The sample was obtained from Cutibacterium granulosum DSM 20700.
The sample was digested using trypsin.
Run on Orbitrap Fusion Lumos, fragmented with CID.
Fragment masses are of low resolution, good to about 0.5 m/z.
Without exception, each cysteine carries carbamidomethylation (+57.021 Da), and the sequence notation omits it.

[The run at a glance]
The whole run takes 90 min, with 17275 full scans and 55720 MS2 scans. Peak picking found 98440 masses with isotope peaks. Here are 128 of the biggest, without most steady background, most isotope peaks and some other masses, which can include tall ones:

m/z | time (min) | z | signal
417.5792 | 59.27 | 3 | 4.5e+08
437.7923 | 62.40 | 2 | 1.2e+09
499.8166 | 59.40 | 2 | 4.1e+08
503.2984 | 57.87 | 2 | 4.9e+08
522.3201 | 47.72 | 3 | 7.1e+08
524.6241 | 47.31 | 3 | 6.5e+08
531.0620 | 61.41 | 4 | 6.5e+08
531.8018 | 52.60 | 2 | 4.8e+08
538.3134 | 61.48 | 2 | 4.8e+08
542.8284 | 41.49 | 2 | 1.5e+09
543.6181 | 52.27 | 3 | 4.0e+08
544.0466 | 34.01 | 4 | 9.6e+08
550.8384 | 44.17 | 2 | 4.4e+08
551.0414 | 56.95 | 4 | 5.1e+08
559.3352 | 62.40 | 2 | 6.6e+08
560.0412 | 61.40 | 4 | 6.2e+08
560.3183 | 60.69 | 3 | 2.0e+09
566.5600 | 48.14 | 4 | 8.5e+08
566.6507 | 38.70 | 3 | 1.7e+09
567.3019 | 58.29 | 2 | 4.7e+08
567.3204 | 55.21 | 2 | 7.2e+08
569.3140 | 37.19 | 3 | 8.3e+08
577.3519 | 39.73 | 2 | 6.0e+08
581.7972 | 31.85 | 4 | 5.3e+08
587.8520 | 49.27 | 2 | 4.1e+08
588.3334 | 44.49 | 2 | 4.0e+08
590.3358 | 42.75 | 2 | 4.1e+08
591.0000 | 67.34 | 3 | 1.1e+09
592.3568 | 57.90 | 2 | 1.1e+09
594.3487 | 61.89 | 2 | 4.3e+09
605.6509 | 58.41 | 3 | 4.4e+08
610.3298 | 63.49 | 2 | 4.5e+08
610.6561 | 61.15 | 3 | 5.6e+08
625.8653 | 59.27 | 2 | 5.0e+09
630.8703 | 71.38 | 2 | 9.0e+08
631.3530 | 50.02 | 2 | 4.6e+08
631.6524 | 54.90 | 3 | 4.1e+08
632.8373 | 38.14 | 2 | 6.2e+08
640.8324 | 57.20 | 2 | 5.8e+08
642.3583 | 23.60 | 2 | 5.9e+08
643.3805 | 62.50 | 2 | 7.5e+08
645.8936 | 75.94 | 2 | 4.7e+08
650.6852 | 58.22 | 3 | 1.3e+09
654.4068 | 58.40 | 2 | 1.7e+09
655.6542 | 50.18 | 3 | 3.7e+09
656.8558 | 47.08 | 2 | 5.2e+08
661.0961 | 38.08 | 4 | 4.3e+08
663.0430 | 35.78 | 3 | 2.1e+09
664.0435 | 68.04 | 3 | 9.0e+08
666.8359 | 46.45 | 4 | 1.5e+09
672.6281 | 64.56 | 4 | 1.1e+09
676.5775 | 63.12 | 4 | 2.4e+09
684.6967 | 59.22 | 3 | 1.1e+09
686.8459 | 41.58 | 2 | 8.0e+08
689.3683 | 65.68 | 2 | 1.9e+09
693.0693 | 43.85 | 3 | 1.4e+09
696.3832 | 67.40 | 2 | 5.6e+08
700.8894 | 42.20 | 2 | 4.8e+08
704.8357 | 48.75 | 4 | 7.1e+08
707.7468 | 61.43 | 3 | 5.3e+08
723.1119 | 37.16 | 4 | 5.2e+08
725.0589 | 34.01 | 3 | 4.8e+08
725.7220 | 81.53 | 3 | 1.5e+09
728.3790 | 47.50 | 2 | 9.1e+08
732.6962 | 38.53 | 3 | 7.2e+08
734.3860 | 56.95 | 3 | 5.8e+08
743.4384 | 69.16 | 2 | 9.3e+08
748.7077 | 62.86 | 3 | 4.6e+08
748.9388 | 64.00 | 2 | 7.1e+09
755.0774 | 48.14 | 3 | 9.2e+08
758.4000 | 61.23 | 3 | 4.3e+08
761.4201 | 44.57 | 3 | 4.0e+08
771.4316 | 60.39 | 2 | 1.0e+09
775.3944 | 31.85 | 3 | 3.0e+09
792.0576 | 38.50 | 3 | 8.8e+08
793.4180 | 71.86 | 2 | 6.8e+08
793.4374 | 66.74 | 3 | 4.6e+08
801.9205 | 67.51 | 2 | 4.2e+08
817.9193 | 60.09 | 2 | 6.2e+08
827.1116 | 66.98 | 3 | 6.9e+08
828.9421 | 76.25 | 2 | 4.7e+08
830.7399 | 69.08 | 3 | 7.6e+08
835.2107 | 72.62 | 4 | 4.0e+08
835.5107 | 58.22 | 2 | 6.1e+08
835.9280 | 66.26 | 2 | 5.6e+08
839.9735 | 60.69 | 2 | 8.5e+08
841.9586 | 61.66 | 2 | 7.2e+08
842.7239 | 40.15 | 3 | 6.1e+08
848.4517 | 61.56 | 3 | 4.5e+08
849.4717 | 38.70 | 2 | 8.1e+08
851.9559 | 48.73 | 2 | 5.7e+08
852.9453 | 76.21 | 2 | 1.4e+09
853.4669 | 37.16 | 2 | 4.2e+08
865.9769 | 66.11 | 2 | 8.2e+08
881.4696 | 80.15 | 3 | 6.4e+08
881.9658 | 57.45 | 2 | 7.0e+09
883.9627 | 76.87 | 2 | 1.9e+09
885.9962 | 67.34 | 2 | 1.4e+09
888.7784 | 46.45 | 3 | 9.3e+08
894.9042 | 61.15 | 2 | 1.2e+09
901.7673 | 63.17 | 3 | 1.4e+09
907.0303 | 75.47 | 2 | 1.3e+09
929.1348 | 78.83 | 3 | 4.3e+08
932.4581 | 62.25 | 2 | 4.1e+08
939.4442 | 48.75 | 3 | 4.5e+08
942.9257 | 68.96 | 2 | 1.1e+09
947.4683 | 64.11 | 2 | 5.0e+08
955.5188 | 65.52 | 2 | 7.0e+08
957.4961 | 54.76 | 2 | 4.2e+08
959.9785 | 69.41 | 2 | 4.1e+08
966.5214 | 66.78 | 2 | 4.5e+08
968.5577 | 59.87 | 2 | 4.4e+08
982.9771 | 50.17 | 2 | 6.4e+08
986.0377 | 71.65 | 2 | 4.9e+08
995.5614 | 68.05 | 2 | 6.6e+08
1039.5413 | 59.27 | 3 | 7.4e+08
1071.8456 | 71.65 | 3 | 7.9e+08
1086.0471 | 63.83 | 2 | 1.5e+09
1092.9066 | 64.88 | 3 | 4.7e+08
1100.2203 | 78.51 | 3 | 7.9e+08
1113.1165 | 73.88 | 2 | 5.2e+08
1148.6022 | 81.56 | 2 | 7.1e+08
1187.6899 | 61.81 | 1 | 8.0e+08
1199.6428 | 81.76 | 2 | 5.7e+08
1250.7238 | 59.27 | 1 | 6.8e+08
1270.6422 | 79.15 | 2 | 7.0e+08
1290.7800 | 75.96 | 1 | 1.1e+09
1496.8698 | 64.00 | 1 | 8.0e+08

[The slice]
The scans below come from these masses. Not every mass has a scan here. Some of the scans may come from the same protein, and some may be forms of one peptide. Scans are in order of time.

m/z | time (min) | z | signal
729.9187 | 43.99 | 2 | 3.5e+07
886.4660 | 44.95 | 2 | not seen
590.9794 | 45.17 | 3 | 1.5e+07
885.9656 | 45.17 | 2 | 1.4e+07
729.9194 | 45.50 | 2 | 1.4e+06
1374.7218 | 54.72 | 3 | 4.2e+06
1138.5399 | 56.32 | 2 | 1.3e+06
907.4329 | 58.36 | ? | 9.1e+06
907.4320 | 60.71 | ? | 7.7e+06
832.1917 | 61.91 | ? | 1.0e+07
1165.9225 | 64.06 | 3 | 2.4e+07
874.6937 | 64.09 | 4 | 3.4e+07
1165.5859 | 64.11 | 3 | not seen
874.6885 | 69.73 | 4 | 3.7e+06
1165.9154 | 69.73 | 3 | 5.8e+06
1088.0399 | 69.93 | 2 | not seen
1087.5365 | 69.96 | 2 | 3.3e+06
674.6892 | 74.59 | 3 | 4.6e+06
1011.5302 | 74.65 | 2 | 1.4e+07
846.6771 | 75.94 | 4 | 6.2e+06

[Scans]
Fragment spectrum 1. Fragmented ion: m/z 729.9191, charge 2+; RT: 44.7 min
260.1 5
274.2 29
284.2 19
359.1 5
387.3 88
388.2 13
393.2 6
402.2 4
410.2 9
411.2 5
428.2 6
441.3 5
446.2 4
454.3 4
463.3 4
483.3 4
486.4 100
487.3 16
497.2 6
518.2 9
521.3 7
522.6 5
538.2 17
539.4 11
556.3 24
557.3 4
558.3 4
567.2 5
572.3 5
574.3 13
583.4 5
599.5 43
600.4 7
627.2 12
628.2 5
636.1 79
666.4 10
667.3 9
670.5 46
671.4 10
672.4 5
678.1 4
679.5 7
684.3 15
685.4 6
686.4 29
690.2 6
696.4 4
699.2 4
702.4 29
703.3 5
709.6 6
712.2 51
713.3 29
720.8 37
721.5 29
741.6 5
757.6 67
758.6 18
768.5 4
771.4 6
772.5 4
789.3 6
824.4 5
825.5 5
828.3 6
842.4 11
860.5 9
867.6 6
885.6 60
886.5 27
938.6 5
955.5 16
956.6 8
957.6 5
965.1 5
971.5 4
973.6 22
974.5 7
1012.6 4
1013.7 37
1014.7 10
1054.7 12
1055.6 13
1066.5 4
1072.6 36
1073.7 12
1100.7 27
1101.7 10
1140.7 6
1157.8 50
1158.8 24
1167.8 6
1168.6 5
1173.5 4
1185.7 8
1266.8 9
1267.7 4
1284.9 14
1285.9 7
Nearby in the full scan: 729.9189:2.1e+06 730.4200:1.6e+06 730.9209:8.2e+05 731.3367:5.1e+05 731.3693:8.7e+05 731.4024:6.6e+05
Hits:
#1 TSLGSQQSAIVLVR	0.99
Assignments:
- y4, 486.4
- y3, 387.3
- y12 2+, 636.1
- y7, 757.6
- y8, 885.6
- y11, 1157.8
- y6, 670.5
- y5, 599.5
- y9, 1013.7
- p-H2O 2+, 720.8
- b11, 1072.6
- y2 or a3, 274.2
- b7, 702.4
- y8 M+1, 886.5
- y10, 1100.7
- y11 M+1, 1158.8
- b6-H2O, 556.3
- b10, 973.6
- b3-H2O, 284.2
- y7 M+1, 758.6
- b10-H2O, 955.5
- y4 M+1, 487.3
- b7-H2O, 684.3
- b13, 1284.9
- b6, 574.3
- y3 M+1, 388.2
- b11-NH3, 1055.6
- b11 M+1, 1073.7
- b9-H2O, 842.4
- y9 M+1, 1014.7
- y10 M+1, 1101.7
- y6 M+1, 671.4
- b13-H2O, 1266.8
- b9, 860.5
- b10-H2O M+1, 956.6
- b12, 1185.7
- y5 M+1, 600.4
- b10 M+1, 974.5
- y13 2+, 679.5
- b13 M+1, 1285.9
- b8, 789.3
- y11-NH3, 1140.7
- b8-H2O, 771.4
- y8-H2O, 867.6
- b5-H2O, 428.2
- b7 M+1, 703.3
- b5, 446.2

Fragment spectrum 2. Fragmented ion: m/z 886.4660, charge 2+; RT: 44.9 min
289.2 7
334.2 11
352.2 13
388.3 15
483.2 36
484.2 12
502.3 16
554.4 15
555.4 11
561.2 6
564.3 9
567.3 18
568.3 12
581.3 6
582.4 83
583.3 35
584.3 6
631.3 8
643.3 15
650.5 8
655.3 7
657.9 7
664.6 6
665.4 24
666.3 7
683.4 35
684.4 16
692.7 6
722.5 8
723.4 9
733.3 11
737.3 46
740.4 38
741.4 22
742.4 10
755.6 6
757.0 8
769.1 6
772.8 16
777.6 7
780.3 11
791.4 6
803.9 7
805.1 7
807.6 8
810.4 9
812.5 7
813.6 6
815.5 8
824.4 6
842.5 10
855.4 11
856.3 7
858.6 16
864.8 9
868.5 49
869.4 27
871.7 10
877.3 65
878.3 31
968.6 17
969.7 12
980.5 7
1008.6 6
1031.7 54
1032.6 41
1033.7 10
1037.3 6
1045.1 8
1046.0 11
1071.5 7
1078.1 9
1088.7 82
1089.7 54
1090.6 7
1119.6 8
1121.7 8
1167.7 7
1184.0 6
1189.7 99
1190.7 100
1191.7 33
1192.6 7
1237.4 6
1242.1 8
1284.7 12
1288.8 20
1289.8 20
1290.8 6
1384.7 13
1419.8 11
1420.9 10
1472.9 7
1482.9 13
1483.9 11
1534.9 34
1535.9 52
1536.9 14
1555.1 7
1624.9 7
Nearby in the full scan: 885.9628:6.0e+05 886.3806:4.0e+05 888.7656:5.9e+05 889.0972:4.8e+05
Hits:
#1 HVDMVTGPGNIYVVAAK with an M+1 precursor	0.99
Assignments:
- y12, 1189.7
- b5, 582.4
- y11, 1088.7
- p-H2O 2+, 877.3
- y11 M+1, 1089.7
- y10, 1031.7
- b15-H2O, 1535.9
- y10 M+1, 1032.6
- b7, 740.4
- b4, 483.2
- b6, 683.4
- b5 M+1, 583.3
- y15, 1534.9
- b6-H2O, 665.4
- b7 M+1, 741.4
- y13, 1288.8
- y13 M+1, 1289.8
- b6 M+1, 684.4
- a5, 554.4
- y4, 388.3
- b15-H2O M+1, 1536.9
- b3, 352.2
- b14, 1482.9
- b12, 1284.7
- b4 M+1, 484.2
- y14, 1419.8
- b3-H2O, 334.2
- b14 M+1, 1483.9
- y14 M+1, 1420.9
- b5-H2O, 564.3
- b7-NH3, 723.4
- b7-H2O, 722.5
- b11, 1121.7
- y6, 650.5
- b16, 1624.9
- y3, 289.2
- a10, 980.5
- b10, 1008.6

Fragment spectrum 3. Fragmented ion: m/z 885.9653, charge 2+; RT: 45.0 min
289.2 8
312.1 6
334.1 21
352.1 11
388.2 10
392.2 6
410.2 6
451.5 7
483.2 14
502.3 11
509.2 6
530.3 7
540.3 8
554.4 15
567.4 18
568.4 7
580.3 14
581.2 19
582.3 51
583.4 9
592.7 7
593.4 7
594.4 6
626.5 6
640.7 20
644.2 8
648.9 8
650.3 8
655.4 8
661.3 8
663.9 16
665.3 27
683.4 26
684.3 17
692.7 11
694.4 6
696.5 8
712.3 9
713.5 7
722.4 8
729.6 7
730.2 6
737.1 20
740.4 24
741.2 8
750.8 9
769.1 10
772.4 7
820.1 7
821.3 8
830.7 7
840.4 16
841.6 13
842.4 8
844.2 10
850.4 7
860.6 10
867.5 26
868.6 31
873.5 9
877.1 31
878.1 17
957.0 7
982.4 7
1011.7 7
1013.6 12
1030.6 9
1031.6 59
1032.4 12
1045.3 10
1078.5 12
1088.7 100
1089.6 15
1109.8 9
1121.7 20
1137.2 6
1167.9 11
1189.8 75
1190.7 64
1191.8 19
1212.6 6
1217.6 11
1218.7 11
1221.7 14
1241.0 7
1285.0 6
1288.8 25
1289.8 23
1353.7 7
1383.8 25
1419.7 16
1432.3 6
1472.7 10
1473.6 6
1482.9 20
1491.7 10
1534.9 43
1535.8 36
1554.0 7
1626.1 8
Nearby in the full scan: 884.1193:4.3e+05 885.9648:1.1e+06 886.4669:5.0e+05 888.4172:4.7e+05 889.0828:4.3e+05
Hits:
#1 HVDMVTGPGNIYVVAAK	0.99
Assignments:
- y11, 1088.7
- y12, 1189.8
- y12 M+1, 1190.7
- y10, 1031.6
- b5, 582.3
- y15, 1534.9
- y15 M+1, 1535.8
- p-H2O 2+, 877.1
- b6, 683.4
- y13, 1288.8
- b13, 1383.8
- b7, 740.4
- y13 M+1, 1289.8
- b14, 1482.9
- b11, 1121.7
- y14, 1419.7
- y11 M+1, 1089.6
- a5, 554.4
- b4, 483.2
- y10-H2O, 1013.6
- b3, 352.1
- b13 2+, 692.7
- y8-NH3, 860.6
- b5 M+1, 583.4
- b7-H2O, 722.4
- b7 M+1, 741.2
- a6, 655.4
- y3, 289.2
- b15, 1554.0

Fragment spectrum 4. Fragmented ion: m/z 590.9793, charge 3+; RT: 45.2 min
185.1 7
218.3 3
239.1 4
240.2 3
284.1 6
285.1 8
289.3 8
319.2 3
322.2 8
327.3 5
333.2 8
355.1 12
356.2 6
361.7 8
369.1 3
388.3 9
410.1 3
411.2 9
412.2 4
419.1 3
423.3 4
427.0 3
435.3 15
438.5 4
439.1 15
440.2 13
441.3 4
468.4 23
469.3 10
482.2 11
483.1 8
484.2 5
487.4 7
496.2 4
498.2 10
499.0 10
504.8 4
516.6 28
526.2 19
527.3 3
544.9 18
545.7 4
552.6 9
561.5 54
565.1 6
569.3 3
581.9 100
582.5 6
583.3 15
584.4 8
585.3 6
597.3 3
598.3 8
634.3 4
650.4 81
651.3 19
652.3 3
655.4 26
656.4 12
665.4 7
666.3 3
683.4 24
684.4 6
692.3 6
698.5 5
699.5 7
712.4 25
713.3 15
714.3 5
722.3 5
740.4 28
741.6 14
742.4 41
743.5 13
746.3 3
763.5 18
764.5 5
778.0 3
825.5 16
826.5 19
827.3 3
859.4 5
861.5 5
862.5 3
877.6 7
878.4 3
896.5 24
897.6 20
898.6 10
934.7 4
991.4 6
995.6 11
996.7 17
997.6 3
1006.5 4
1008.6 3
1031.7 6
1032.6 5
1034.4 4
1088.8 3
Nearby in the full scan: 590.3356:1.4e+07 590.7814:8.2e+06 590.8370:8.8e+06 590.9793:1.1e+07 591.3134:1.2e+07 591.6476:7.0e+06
The same neutral mass as scan 3, in a different charge state and at about the same time. The peaks in common include scan 3's b6, b7, b13 2+, y3 and y10.
Hits:
#1 HVDMVTGPGNIYVVAAK	0.99
Assignments:
- y6, 650.4
- b11 2+, 561.5
- b7, 740.4
- y10 2+, 516.6
- a6, 655.4
- a7, 712.4
- b6, 683.4
- y6 M+1, 651.3
- y7, 763.5
- y11 2+, 544.9
- b7 M+1, 741.6
- y4, 388.3
- b11-H2O 2+, 552.6
- y3, 289.3
- y5, 487.4
- b6-H2O, 665.4
- y8, 877.6
- y10, 1031.7
- b13 2+, 692.3
- b6 M+1, 684.4
- y7 M+1, 764.5
- y10 M+1, 1032.6
- b10 2+, 504.8
- y9, 934.7
- b6-H2O M+1, 666.3
- b10, 1008.6
- y8 M+1, 878.4

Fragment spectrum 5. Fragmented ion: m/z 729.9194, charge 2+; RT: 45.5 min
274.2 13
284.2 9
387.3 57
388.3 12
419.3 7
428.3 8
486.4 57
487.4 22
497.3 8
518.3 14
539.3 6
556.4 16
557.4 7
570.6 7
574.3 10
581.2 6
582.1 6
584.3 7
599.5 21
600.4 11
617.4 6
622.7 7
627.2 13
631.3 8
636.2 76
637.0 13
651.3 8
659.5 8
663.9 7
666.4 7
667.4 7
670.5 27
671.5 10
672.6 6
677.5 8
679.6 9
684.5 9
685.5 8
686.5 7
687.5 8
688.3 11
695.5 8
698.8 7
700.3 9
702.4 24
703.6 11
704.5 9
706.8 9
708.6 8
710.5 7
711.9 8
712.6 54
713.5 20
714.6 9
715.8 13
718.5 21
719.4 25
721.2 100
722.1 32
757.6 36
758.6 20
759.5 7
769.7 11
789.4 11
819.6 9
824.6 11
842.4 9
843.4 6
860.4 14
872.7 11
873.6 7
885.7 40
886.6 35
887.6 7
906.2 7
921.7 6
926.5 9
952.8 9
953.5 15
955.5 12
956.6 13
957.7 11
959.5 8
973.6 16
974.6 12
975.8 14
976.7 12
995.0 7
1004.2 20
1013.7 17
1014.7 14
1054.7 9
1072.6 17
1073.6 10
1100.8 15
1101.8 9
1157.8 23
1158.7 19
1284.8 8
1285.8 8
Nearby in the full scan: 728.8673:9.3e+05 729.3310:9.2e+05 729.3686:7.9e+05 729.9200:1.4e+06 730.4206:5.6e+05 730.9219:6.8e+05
Same precursor as scan 1. Recurring here: scan 1's y6, y7, y8, y9, y10, y11, y12 2+ and y13 2+.
Hits:
#1 TSLGSQQSAIVLVR	0.99
Assignments:
- p-H2O 2+, 721.2
- y12 2+, 636.2
- y3, 387.3
- y4, 486.4
- y8, 885.7
- y7, 757.6
- y6, 670.5
- b7, 702.4
- y11, 1157.8
- y4 M+1, 487.4
- y5, 599.5
- y7 M+1, 758.6
- y11 M+1, 1158.7
- b11, 1072.6
- y9, 1013.7
- b10, 973.6
- y10, 1100.8
- b9, 860.4
- y9 M+1, 1014.7
- y2 or a3, 274.2
- b10-NH3, 956.6
- b10-H2O, 955.5
- b10 M+1, 974.6
- y3 M+1, 388.3
- y5 M+1, 600.4
- b8, 789.4
- y6 M+1, 671.5
- b11 M+1, 1073.6
- b6, 574.3
- y10 M+1, 1101.8
- b3-H2O, 284.2
- b9-H2O, 842.4
- y13 2+, 679.6
- b11-H2O, 1054.7
- b7-H2O, 684.5
- b13, 1284.8
- b13 M+1, 1285.8
- b5-H2O, 428.3

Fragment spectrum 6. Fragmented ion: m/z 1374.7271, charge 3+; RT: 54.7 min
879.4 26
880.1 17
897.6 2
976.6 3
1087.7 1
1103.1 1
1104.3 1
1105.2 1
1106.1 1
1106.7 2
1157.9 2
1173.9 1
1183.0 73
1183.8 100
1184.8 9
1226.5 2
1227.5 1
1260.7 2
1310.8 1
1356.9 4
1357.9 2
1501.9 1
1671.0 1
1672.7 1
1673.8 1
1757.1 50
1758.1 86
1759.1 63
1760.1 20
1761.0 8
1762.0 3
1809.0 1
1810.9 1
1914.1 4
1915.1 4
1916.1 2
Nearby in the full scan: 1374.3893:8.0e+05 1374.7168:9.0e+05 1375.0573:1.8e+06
Hits: unknown

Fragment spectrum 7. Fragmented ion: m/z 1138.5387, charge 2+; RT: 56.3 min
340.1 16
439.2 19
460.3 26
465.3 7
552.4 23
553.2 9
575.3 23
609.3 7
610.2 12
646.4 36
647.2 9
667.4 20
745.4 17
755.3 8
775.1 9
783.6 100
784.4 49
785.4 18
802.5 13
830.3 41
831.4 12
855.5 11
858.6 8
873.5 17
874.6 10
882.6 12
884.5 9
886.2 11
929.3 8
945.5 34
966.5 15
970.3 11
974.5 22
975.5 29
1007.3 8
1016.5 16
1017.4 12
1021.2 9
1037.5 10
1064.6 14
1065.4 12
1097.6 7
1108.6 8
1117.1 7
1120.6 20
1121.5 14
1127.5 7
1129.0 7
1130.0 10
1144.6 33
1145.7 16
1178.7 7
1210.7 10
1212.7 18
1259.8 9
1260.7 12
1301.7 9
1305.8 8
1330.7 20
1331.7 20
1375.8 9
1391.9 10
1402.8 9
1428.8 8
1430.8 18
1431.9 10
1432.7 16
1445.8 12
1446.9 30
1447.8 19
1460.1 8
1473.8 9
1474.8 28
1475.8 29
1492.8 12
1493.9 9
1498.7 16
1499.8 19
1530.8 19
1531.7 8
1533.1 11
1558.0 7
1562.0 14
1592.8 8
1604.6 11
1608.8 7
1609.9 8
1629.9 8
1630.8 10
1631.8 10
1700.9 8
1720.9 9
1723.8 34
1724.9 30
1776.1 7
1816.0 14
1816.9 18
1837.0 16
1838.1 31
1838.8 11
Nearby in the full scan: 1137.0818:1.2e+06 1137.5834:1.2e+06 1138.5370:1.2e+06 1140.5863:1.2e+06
Hits:
#1 AMHVIDYDADGLTQVADGVER with an M+1 precursor	0.99
Assignments:
- b7, 830.3
- y6, 646.4
- y16, 1723.8
- b8, 945.5
- y11, 1144.6
- y16 M+1, 1724.9
- y4, 460.3
- y5, 575.3
- b5, 552.4
- y9, 974.5
- b6, 667.4
- y13, 1330.7
- y13 M+1, 1331.7
- b4, 439.2
- b14, 1530.8
- y8, 873.5
- y7, 745.4
- b3, 340.1
- y11 M+1, 1145.7
- b9, 1016.5
- y17, 1837.0
- a7, 802.5
- y14, 1445.8
- b9 M+1, 1017.4
- b7 M+1, 831.4
- y8-H2O, 855.5
- y8 M+1, 874.6
- b15 M+1, 1630.8
- b13, 1402.8
- b12, 1301.7
- y12, 1259.8
- y6 M+1, 647.2
- y15 M+1, 1609.9
- b15, 1629.9
- y14-NH3, 1428.8
- b16, 1700.9
- b14 M+1, 1531.7
- y11-NH3, 1127.5
- p-H2O 2+, 1129.0
- y15, 1608.8

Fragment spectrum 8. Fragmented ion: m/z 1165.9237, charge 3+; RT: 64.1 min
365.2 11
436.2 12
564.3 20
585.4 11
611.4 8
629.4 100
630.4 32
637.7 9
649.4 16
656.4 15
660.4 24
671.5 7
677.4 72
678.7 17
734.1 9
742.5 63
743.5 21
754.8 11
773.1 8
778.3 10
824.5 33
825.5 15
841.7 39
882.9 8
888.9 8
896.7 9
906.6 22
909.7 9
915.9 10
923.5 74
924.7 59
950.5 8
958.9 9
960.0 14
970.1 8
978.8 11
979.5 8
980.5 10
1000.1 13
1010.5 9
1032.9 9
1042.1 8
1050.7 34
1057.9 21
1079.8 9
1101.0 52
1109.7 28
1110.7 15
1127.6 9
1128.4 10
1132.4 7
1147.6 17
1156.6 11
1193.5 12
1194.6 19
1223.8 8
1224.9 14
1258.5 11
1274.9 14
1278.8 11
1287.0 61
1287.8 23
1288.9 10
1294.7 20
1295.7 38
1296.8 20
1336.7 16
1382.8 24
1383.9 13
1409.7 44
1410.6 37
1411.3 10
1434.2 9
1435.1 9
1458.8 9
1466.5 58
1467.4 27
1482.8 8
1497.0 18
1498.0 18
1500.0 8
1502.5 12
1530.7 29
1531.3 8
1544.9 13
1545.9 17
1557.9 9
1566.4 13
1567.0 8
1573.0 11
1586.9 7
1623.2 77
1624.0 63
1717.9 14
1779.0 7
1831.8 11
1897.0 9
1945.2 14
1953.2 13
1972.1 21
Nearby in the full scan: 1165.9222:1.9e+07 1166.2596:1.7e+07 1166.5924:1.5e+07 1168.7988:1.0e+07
Hits:
#1 IHNAGAIFVGEWSPVSLGDYSAGSTHVLPTGGAAR with an M+1 precursor	0.99
Assignments:
- y7, 629.4
- y33 2+, 1623.2
- b9, 923.5
- b7, 677.4
- y8, 742.5
- y26 2+, 1287.0
- y29 2+, 1466.5
- y23 2+ or b21 2+, 1101.0
- y28 2+, 1409.7
- y9, 841.7
- b12, 1295.7
- b8, 824.5
- y7 M+1, 630.4
- b11, 1109.7
- b7-NH3, 660.4
- b13, 1382.8
- y19-H2O 2+ or b9-NH3, 906.6
- y8 M+1, 743.5
- b20 2+, 1057.9
- b6, 564.3
- y14, 1294.7
- b12 M+1, 1296.8
- a7, 649.4
- b11 M+1, 1110.7
- b8 M+1, 825.5
- y16, 1544.9
- b13 M+1, 1383.9
- b4, 436.2
- b3, 365.2
- y19 2+, 915.9
- b10, 980.5
- b22-H2O 2+, 1127.6
- y20 2+, 958.9
- b18-H2O 2+, 909.7
- y13, 1223.8
- y16 2+, 773.1
- y7-H2O, 611.4
- b17, 1779.0

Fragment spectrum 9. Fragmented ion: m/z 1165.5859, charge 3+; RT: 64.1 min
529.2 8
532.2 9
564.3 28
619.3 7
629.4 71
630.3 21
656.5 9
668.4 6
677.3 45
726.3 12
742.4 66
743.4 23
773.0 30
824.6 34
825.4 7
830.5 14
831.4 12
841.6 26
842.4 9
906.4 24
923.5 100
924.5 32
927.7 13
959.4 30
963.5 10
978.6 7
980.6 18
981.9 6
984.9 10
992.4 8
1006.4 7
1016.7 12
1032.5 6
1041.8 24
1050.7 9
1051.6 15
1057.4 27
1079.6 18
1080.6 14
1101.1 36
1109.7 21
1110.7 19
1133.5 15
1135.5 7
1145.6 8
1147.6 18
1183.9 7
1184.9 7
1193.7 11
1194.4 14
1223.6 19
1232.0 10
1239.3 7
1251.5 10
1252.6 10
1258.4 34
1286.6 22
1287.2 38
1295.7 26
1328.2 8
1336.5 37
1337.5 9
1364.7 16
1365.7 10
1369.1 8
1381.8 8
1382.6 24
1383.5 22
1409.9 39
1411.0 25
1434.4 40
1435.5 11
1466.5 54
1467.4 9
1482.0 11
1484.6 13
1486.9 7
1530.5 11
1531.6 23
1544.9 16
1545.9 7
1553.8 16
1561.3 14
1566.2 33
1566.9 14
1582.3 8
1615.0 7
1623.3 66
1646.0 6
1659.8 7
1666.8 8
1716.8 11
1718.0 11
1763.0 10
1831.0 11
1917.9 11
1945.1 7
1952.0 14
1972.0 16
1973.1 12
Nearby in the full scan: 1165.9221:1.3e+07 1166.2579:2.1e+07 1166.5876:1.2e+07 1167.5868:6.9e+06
Hits:
#1 IHNAGAIFVGEWSPVSLGDYSAGSTHVLPTGGAAR	0.99
Assignments:
- b9, 923.5
- y7, 629.4
- y8, 742.4
- y29 2+, 1466.5
- b7, 677.3
- y28 2+, 1409.9
- y27 2+, 1336.5
- y25 2+, 1258.4
- y32 2+, 1566.2
- b9 M+1, 924.5
- y20 2+, 959.4
- y16 2+, 773.0
- b6, 564.3
- b20 2+ or y22 2+, 1057.4
- y9, 841.6
- b12, 1295.7
- b13, 1382.6
- y8 M+1, 743.4
- y26 2+, 1286.6
- b13 M+1, 1383.5
- b11, 1109.7
- y7 M+1, 630.3
- y13, 1223.6
- b11 M+1, 1110.7
- y11, 1079.6
- b10, 980.6
- y16, 1544.9
- b13-H2O or y15-NH3, 1364.7
- b31 2+, 1561.3
- y17 2+, 830.5
- y11 M+1, 1080.6
- y18, 1716.8
- y31 2+, 1530.5
- y24 2+, 1193.7
- b10-NH3, 963.5
- y6, 532.2
- y15, 1381.8
- y16 M+1, 1545.9
- y17, 1659.8
- y10, 978.6

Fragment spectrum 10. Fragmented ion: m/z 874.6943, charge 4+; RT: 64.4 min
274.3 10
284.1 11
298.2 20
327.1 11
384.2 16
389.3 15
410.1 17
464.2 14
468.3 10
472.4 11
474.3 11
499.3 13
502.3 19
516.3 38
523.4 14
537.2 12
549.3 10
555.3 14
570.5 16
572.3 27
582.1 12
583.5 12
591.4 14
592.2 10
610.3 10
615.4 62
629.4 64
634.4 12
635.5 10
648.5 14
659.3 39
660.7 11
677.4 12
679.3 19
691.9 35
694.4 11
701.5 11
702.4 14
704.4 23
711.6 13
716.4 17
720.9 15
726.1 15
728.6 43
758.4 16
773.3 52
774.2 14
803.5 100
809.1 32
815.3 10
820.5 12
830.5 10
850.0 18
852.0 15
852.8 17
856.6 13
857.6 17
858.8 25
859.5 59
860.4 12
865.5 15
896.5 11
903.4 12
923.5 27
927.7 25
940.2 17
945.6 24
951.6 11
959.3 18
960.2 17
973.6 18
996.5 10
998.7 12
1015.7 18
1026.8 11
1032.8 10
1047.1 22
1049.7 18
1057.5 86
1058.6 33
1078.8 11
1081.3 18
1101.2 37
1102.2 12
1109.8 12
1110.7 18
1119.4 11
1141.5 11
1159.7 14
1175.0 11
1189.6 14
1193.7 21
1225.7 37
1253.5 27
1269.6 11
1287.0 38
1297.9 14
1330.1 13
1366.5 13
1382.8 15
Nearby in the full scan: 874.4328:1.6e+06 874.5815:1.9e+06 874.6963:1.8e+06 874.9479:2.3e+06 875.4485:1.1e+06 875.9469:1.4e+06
Hits:
#1 IHNAGAIFVGEWSPVSLGDYSAGSTHVLPTGGAAR with an M+1 precursor	0.90
Assignments:
- b20 2+ or y22 2+, 1057.5
- y7, 629.4
- b7-H2O, 659.3
- y26 2+, 1287.0
- b21 2+, 1101.2
- b13 2+, 691.9
- b9, 923.5
- y24 2+, 1193.7
- y20 2+, 959.3
- b13, 1382.8
- b11 2+, 555.3
- b7, 677.4
- y17 2+, 830.5

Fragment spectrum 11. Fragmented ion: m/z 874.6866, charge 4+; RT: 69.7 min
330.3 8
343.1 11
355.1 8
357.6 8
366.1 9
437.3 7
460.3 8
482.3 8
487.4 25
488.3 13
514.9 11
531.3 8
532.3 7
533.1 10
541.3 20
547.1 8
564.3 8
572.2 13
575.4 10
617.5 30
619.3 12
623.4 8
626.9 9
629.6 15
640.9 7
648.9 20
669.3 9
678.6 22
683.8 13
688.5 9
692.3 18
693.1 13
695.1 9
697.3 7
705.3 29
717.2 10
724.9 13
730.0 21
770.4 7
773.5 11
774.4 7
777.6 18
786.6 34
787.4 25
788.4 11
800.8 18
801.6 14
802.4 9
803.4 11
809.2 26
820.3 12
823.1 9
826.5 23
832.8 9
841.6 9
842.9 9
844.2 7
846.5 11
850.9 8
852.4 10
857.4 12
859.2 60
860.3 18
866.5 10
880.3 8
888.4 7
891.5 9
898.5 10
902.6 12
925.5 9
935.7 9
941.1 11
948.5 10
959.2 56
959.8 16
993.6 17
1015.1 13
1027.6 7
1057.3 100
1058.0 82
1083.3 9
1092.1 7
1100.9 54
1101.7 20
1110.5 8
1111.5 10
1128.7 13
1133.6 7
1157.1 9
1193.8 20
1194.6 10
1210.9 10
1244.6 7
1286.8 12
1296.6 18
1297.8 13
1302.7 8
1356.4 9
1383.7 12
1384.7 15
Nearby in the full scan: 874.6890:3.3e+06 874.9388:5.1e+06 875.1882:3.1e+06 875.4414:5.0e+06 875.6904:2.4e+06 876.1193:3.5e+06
Against scan 9, this peptide measures about 0.98 Da heavier. Recurring here: that scan's y9, y20 2+, y24 2+ and y26 2+.
Hits:
#1 IHN(deam)AGAIFVGEWSPVSLGDYSAGSTHVLPTGGAAR	0.85
#2 other	0.15
Assignments:
- y22 2+, 1057.3
- y18 2+, 859.2
- y20 2+, 959.2
- y23 2+, 1100.9
- y24 2+, 1193.8
- b12 2+, 648.9
- b12, 1296.6
- b12 M+1, 1297.8
- b13, 1383.7
- y26 2+, 1286.8
- y9, 841.6
- b3, 366.1
- b11, 1110.5
- b4, 437.3

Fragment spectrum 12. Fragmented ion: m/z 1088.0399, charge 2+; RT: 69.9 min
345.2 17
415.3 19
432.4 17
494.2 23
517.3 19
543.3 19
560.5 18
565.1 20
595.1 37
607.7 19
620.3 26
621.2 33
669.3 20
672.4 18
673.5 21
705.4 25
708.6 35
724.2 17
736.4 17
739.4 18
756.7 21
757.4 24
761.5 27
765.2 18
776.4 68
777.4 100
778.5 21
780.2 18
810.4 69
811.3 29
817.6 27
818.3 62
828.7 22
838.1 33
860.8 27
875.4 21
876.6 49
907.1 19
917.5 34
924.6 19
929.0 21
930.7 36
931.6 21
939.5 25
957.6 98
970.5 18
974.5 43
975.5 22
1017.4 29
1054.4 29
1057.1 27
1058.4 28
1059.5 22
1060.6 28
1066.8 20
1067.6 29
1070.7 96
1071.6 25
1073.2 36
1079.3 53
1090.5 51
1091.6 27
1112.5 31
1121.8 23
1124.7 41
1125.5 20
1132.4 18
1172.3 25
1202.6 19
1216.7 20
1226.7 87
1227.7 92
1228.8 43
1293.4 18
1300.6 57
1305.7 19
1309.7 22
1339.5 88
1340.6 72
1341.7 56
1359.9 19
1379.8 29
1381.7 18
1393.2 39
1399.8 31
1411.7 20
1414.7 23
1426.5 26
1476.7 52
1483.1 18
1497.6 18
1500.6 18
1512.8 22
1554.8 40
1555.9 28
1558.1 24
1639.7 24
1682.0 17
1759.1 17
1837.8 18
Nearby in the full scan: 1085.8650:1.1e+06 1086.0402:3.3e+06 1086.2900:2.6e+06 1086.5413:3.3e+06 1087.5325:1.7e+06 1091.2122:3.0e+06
Hits:
#1 ATFDVETALHDVVGVCDAVR with an M+1 precursor	0.99
Assignments:
- y11, 1226.7
- y7, 776.4
- p-NH3 2+, 1079.3
- y9, 974.5
- b15, 1554.8
- b15 M+1, 1555.9
- y5, 620.3
- y9 M+1, 975.5
- y8, 875.4
- y17-NH3, 1837.8
- y3, 345.2
- a7, 736.4

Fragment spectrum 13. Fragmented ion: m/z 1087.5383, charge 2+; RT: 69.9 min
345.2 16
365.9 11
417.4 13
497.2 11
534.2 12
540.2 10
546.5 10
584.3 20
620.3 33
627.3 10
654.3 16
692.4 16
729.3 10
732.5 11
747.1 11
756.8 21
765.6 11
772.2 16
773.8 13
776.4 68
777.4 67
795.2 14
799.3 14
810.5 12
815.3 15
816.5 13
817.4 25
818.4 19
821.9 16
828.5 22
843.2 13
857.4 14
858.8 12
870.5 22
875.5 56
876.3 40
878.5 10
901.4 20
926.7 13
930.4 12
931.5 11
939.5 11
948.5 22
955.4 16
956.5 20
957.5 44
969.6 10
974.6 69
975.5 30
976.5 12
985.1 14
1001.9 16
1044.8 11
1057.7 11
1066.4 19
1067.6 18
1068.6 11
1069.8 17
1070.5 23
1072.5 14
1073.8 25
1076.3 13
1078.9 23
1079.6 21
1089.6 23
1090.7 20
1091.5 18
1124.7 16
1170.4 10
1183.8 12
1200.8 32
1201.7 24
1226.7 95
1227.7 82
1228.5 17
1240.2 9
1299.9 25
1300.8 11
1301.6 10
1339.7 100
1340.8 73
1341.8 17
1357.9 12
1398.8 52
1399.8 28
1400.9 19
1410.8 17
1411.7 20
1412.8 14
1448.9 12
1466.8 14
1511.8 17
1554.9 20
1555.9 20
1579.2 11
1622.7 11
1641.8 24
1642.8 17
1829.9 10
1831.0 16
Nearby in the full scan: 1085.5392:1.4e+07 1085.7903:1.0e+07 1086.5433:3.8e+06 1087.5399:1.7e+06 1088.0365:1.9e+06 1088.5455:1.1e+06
Hits:
#1 ATFDVETALHDVVGVCDAVR	0.99
Assignments:
- y12, 1339.7
- y11, 1226.7
- y11 M+1, 1227.7
- y12 M+1, 1340.8
- y9, 974.6
- y7, 776.4
- y8, 875.5
- b13, 1398.8
- y9-NH3, 957.5
- y8 M+1, 876.3
- y5, 620.3
- y9 M+1, 975.5
- b13 M+1, 1399.8
- b8-H2O, 817.4
- y10, 1089.6
- b9, 948.5
- y16 2+, 870.5
- y9-H2O, 956.5
- b15 M+1, 1555.9
- b15, 1554.9
- b10-H2O, 1067.6
- y14, 1511.8
- y13, 1410.8
- y3, 345.2
- y8-H2O, 857.4
- b9-H2O, 930.4
- b5, 534.2
- b10-H2O M+1, 1068.6
- b17, 1829.9

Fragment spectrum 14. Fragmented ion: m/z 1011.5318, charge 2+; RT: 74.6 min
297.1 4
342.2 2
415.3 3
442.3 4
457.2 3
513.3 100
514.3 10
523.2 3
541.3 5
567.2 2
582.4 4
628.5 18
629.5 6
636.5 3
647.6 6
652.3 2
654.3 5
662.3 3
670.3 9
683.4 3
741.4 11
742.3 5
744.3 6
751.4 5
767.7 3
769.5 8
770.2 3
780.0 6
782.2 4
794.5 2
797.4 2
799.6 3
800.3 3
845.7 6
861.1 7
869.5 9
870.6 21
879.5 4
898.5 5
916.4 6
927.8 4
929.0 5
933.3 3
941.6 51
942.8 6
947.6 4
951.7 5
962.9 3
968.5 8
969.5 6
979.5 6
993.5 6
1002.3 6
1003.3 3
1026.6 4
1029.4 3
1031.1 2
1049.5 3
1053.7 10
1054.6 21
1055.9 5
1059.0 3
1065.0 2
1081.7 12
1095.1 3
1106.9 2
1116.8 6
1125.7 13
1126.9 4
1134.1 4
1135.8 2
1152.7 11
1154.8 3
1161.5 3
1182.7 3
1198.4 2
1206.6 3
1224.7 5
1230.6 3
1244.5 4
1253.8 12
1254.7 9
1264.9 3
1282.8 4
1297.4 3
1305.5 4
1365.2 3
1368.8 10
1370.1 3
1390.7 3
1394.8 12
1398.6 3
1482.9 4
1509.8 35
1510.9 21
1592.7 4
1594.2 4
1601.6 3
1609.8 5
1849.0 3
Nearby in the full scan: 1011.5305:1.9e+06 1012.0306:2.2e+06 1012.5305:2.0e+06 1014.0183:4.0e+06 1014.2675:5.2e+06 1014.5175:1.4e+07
Hits:
#1 VPTDQLDQALAELDPQLR	0.99
Assignments:
- y4, 513.3
- y8, 941.6
- b14, 1509.8
- y9, 1054.6
- y7, 870.6
- b14 M+1, 1510.9
- y5, 628.5
- y10, 1125.7
- y11, 1253.8
- b13, 1394.8
- b10, 1081.7
- y6 or a7, 741.4
- b11, 1152.7
- y12, 1368.8
- y4 M+1, 514.3
- a10, 1053.7
- a8, 869.5
- y11 M+1, 1254.7
- b7, 769.5
- b9, 968.5
- y5 M+1, 629.5
- b9 M+1, 969.5
- y8 M+1, 942.8
- b7-H2O, 751.4
- b5, 541.3
- b6, 654.3
- b8-H2O, 879.5
- y10 M+1, 1126.9
- b6-H2O, 636.5

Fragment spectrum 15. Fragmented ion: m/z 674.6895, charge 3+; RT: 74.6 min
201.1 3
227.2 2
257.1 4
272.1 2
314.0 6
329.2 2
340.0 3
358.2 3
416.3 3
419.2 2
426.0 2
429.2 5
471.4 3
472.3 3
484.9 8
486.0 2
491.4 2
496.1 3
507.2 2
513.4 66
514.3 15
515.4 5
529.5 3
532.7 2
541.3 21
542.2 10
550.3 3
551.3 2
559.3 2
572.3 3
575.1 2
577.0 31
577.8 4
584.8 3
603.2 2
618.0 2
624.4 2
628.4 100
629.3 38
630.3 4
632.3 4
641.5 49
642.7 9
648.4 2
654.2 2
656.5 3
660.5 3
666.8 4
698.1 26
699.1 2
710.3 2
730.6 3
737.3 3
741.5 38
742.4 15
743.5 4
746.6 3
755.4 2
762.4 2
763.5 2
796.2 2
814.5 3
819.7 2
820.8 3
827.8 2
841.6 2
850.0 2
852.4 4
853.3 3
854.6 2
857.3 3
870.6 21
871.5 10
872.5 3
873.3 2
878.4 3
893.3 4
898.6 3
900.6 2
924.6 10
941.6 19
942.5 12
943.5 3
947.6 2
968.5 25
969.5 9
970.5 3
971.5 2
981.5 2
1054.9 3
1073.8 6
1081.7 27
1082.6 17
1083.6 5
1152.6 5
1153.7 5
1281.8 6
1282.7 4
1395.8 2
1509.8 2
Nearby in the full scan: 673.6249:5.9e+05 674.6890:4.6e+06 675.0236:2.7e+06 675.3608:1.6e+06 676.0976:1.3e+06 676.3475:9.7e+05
Same neutral mass as scan 14, in a different charge state and at about the same time. The peaks in common include that scan's b9, b10, b11, b14, y4, y5, y7 and y8.
Hits:
#1 VPTDQLDQALAELDPQLR	0.99
Assignments:
- y5, 628.4
- y4, 513.4
- b12 2+, 641.5
- y6, 741.5
- y5 M+1, 629.3
- b11 2+, 577.0
- b10, 1081.7
- b13 2+, 698.1
- b9, 968.5
- b5, 541.3
- y7, 870.6
- y8, 941.6
- b10 M+1, 1082.6
- y6 M+1, 742.4
- y4 M+1, 514.3
- y8 M+1, 942.5
- y7 M+1, 871.5
- b17 2+ or y8-NH3, 924.6
- b5 M+1, 542.2
- b9 M+1, 969.5
- b9 2+, 484.9
- b12, 1281.8
- b11, 1152.6
- b12 M+1, 1282.7
- y3, 416.3
- y8 2+, 471.4
- b14 2+, 755.4
- b14, 1509.8

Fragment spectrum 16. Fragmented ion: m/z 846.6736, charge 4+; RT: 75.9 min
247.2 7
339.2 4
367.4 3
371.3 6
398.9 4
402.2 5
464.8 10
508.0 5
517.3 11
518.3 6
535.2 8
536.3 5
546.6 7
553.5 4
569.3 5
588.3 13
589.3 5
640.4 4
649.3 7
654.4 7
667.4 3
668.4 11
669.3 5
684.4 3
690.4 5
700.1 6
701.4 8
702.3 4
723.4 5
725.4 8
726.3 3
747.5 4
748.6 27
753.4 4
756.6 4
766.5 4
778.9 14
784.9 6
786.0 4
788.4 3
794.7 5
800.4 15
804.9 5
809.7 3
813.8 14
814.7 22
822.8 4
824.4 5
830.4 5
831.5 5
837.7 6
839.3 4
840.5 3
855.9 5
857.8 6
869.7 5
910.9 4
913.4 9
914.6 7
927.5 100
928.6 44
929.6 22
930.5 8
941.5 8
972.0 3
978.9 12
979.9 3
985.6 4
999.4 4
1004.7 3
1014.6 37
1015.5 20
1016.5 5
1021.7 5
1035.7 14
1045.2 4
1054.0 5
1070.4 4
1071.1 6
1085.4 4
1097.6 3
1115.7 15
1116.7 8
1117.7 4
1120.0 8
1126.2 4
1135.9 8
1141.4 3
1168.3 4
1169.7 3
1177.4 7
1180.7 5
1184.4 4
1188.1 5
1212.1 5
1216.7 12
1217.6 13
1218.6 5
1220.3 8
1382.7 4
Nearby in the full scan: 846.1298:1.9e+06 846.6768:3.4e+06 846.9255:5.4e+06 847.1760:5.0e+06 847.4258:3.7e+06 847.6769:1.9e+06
Hits:
#1 FVAADLMSQAEHDPMAAAVLVTTSPELADQVR	0.99
Assignments:
- y8, 927.5
- y8 M+1, 928.6
- y9, 1014.6
- b7, 748.6
- y9 M+1, 1015.5
- y10, 1115.7
- y5, 588.3
- b19 2+, 978.9
- y11, 1216.7
- y4, 517.3
- y10 M+1, 1116.7
- y6, 701.4
- b2, 247.2
- y3, 402.2
- y7, 830.4
- y6 M+1, 702.3
- y6-NH3, 684.4

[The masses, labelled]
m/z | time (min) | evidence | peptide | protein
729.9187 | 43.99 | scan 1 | TSLGSQQSAIVLVR | hisD
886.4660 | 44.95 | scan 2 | HVDMVTGPGNIYVVAAK with an M+1 precursor | hisD
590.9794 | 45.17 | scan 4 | HVDMVTGPGNIYVVAAK | hisD
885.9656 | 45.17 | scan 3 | HVDMVTGPGNIYVVAAK | hisD
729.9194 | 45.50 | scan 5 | TSLGSQQSAIVLVR | hisD
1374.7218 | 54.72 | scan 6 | no label | -
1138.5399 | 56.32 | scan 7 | AMHVIDYDADGLTQVADGVER with an M+1 precursor | hisD
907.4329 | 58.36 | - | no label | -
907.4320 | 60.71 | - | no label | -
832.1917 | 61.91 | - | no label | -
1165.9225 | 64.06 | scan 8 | IHNAGAIFVGEWSPVSLGDYSAGSTHVLPTGGAAR with an M+1 precursor | hisD
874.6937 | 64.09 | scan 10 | IHNAGAIFVGEWSPVSLGDYSAGSTHVLPTGGAAR with an M+1 precursor | hisD
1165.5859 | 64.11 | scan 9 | IHNAGAIFVGEWSPVSLGDYSAGSTHVLPTGGAAR | hisD
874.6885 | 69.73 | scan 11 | IHN(deam)AGAIFVGEWSPVSLGDYSAGSTHVLPTGGAAR | hisD
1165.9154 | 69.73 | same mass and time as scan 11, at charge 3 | IHN(deam)AGAIFVGEWSPVSLGDYSAGSTHVLPTGGAAR | hisD
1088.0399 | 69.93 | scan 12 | ATFDVETALHDVVGVCDAVR with an M+1 precursor | hisD
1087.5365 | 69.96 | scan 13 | ATFDVETALHDVVGVCDAVR | hisD
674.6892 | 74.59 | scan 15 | VPTDQLDQALAELDPQLR | hisD
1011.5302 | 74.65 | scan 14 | VPTDQLDQALAELDPQLR | hisD
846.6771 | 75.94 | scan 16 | FVAADLMSQAEHDPMAAAVLVTTSPELADQVR | hisD

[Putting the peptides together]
- Scans 1, 2, 3, 4, 5, 7, 8, 9, 10, 11, 12, 13, 14, 15 and 16: 7 peptides of Histidinol dehydrogenase (hisD, A0A9X5R477). These scans cover residues 22-41, 65-82, 208-224, 254-285, 303-316, 347-381 and 394-414 of its 441 residues.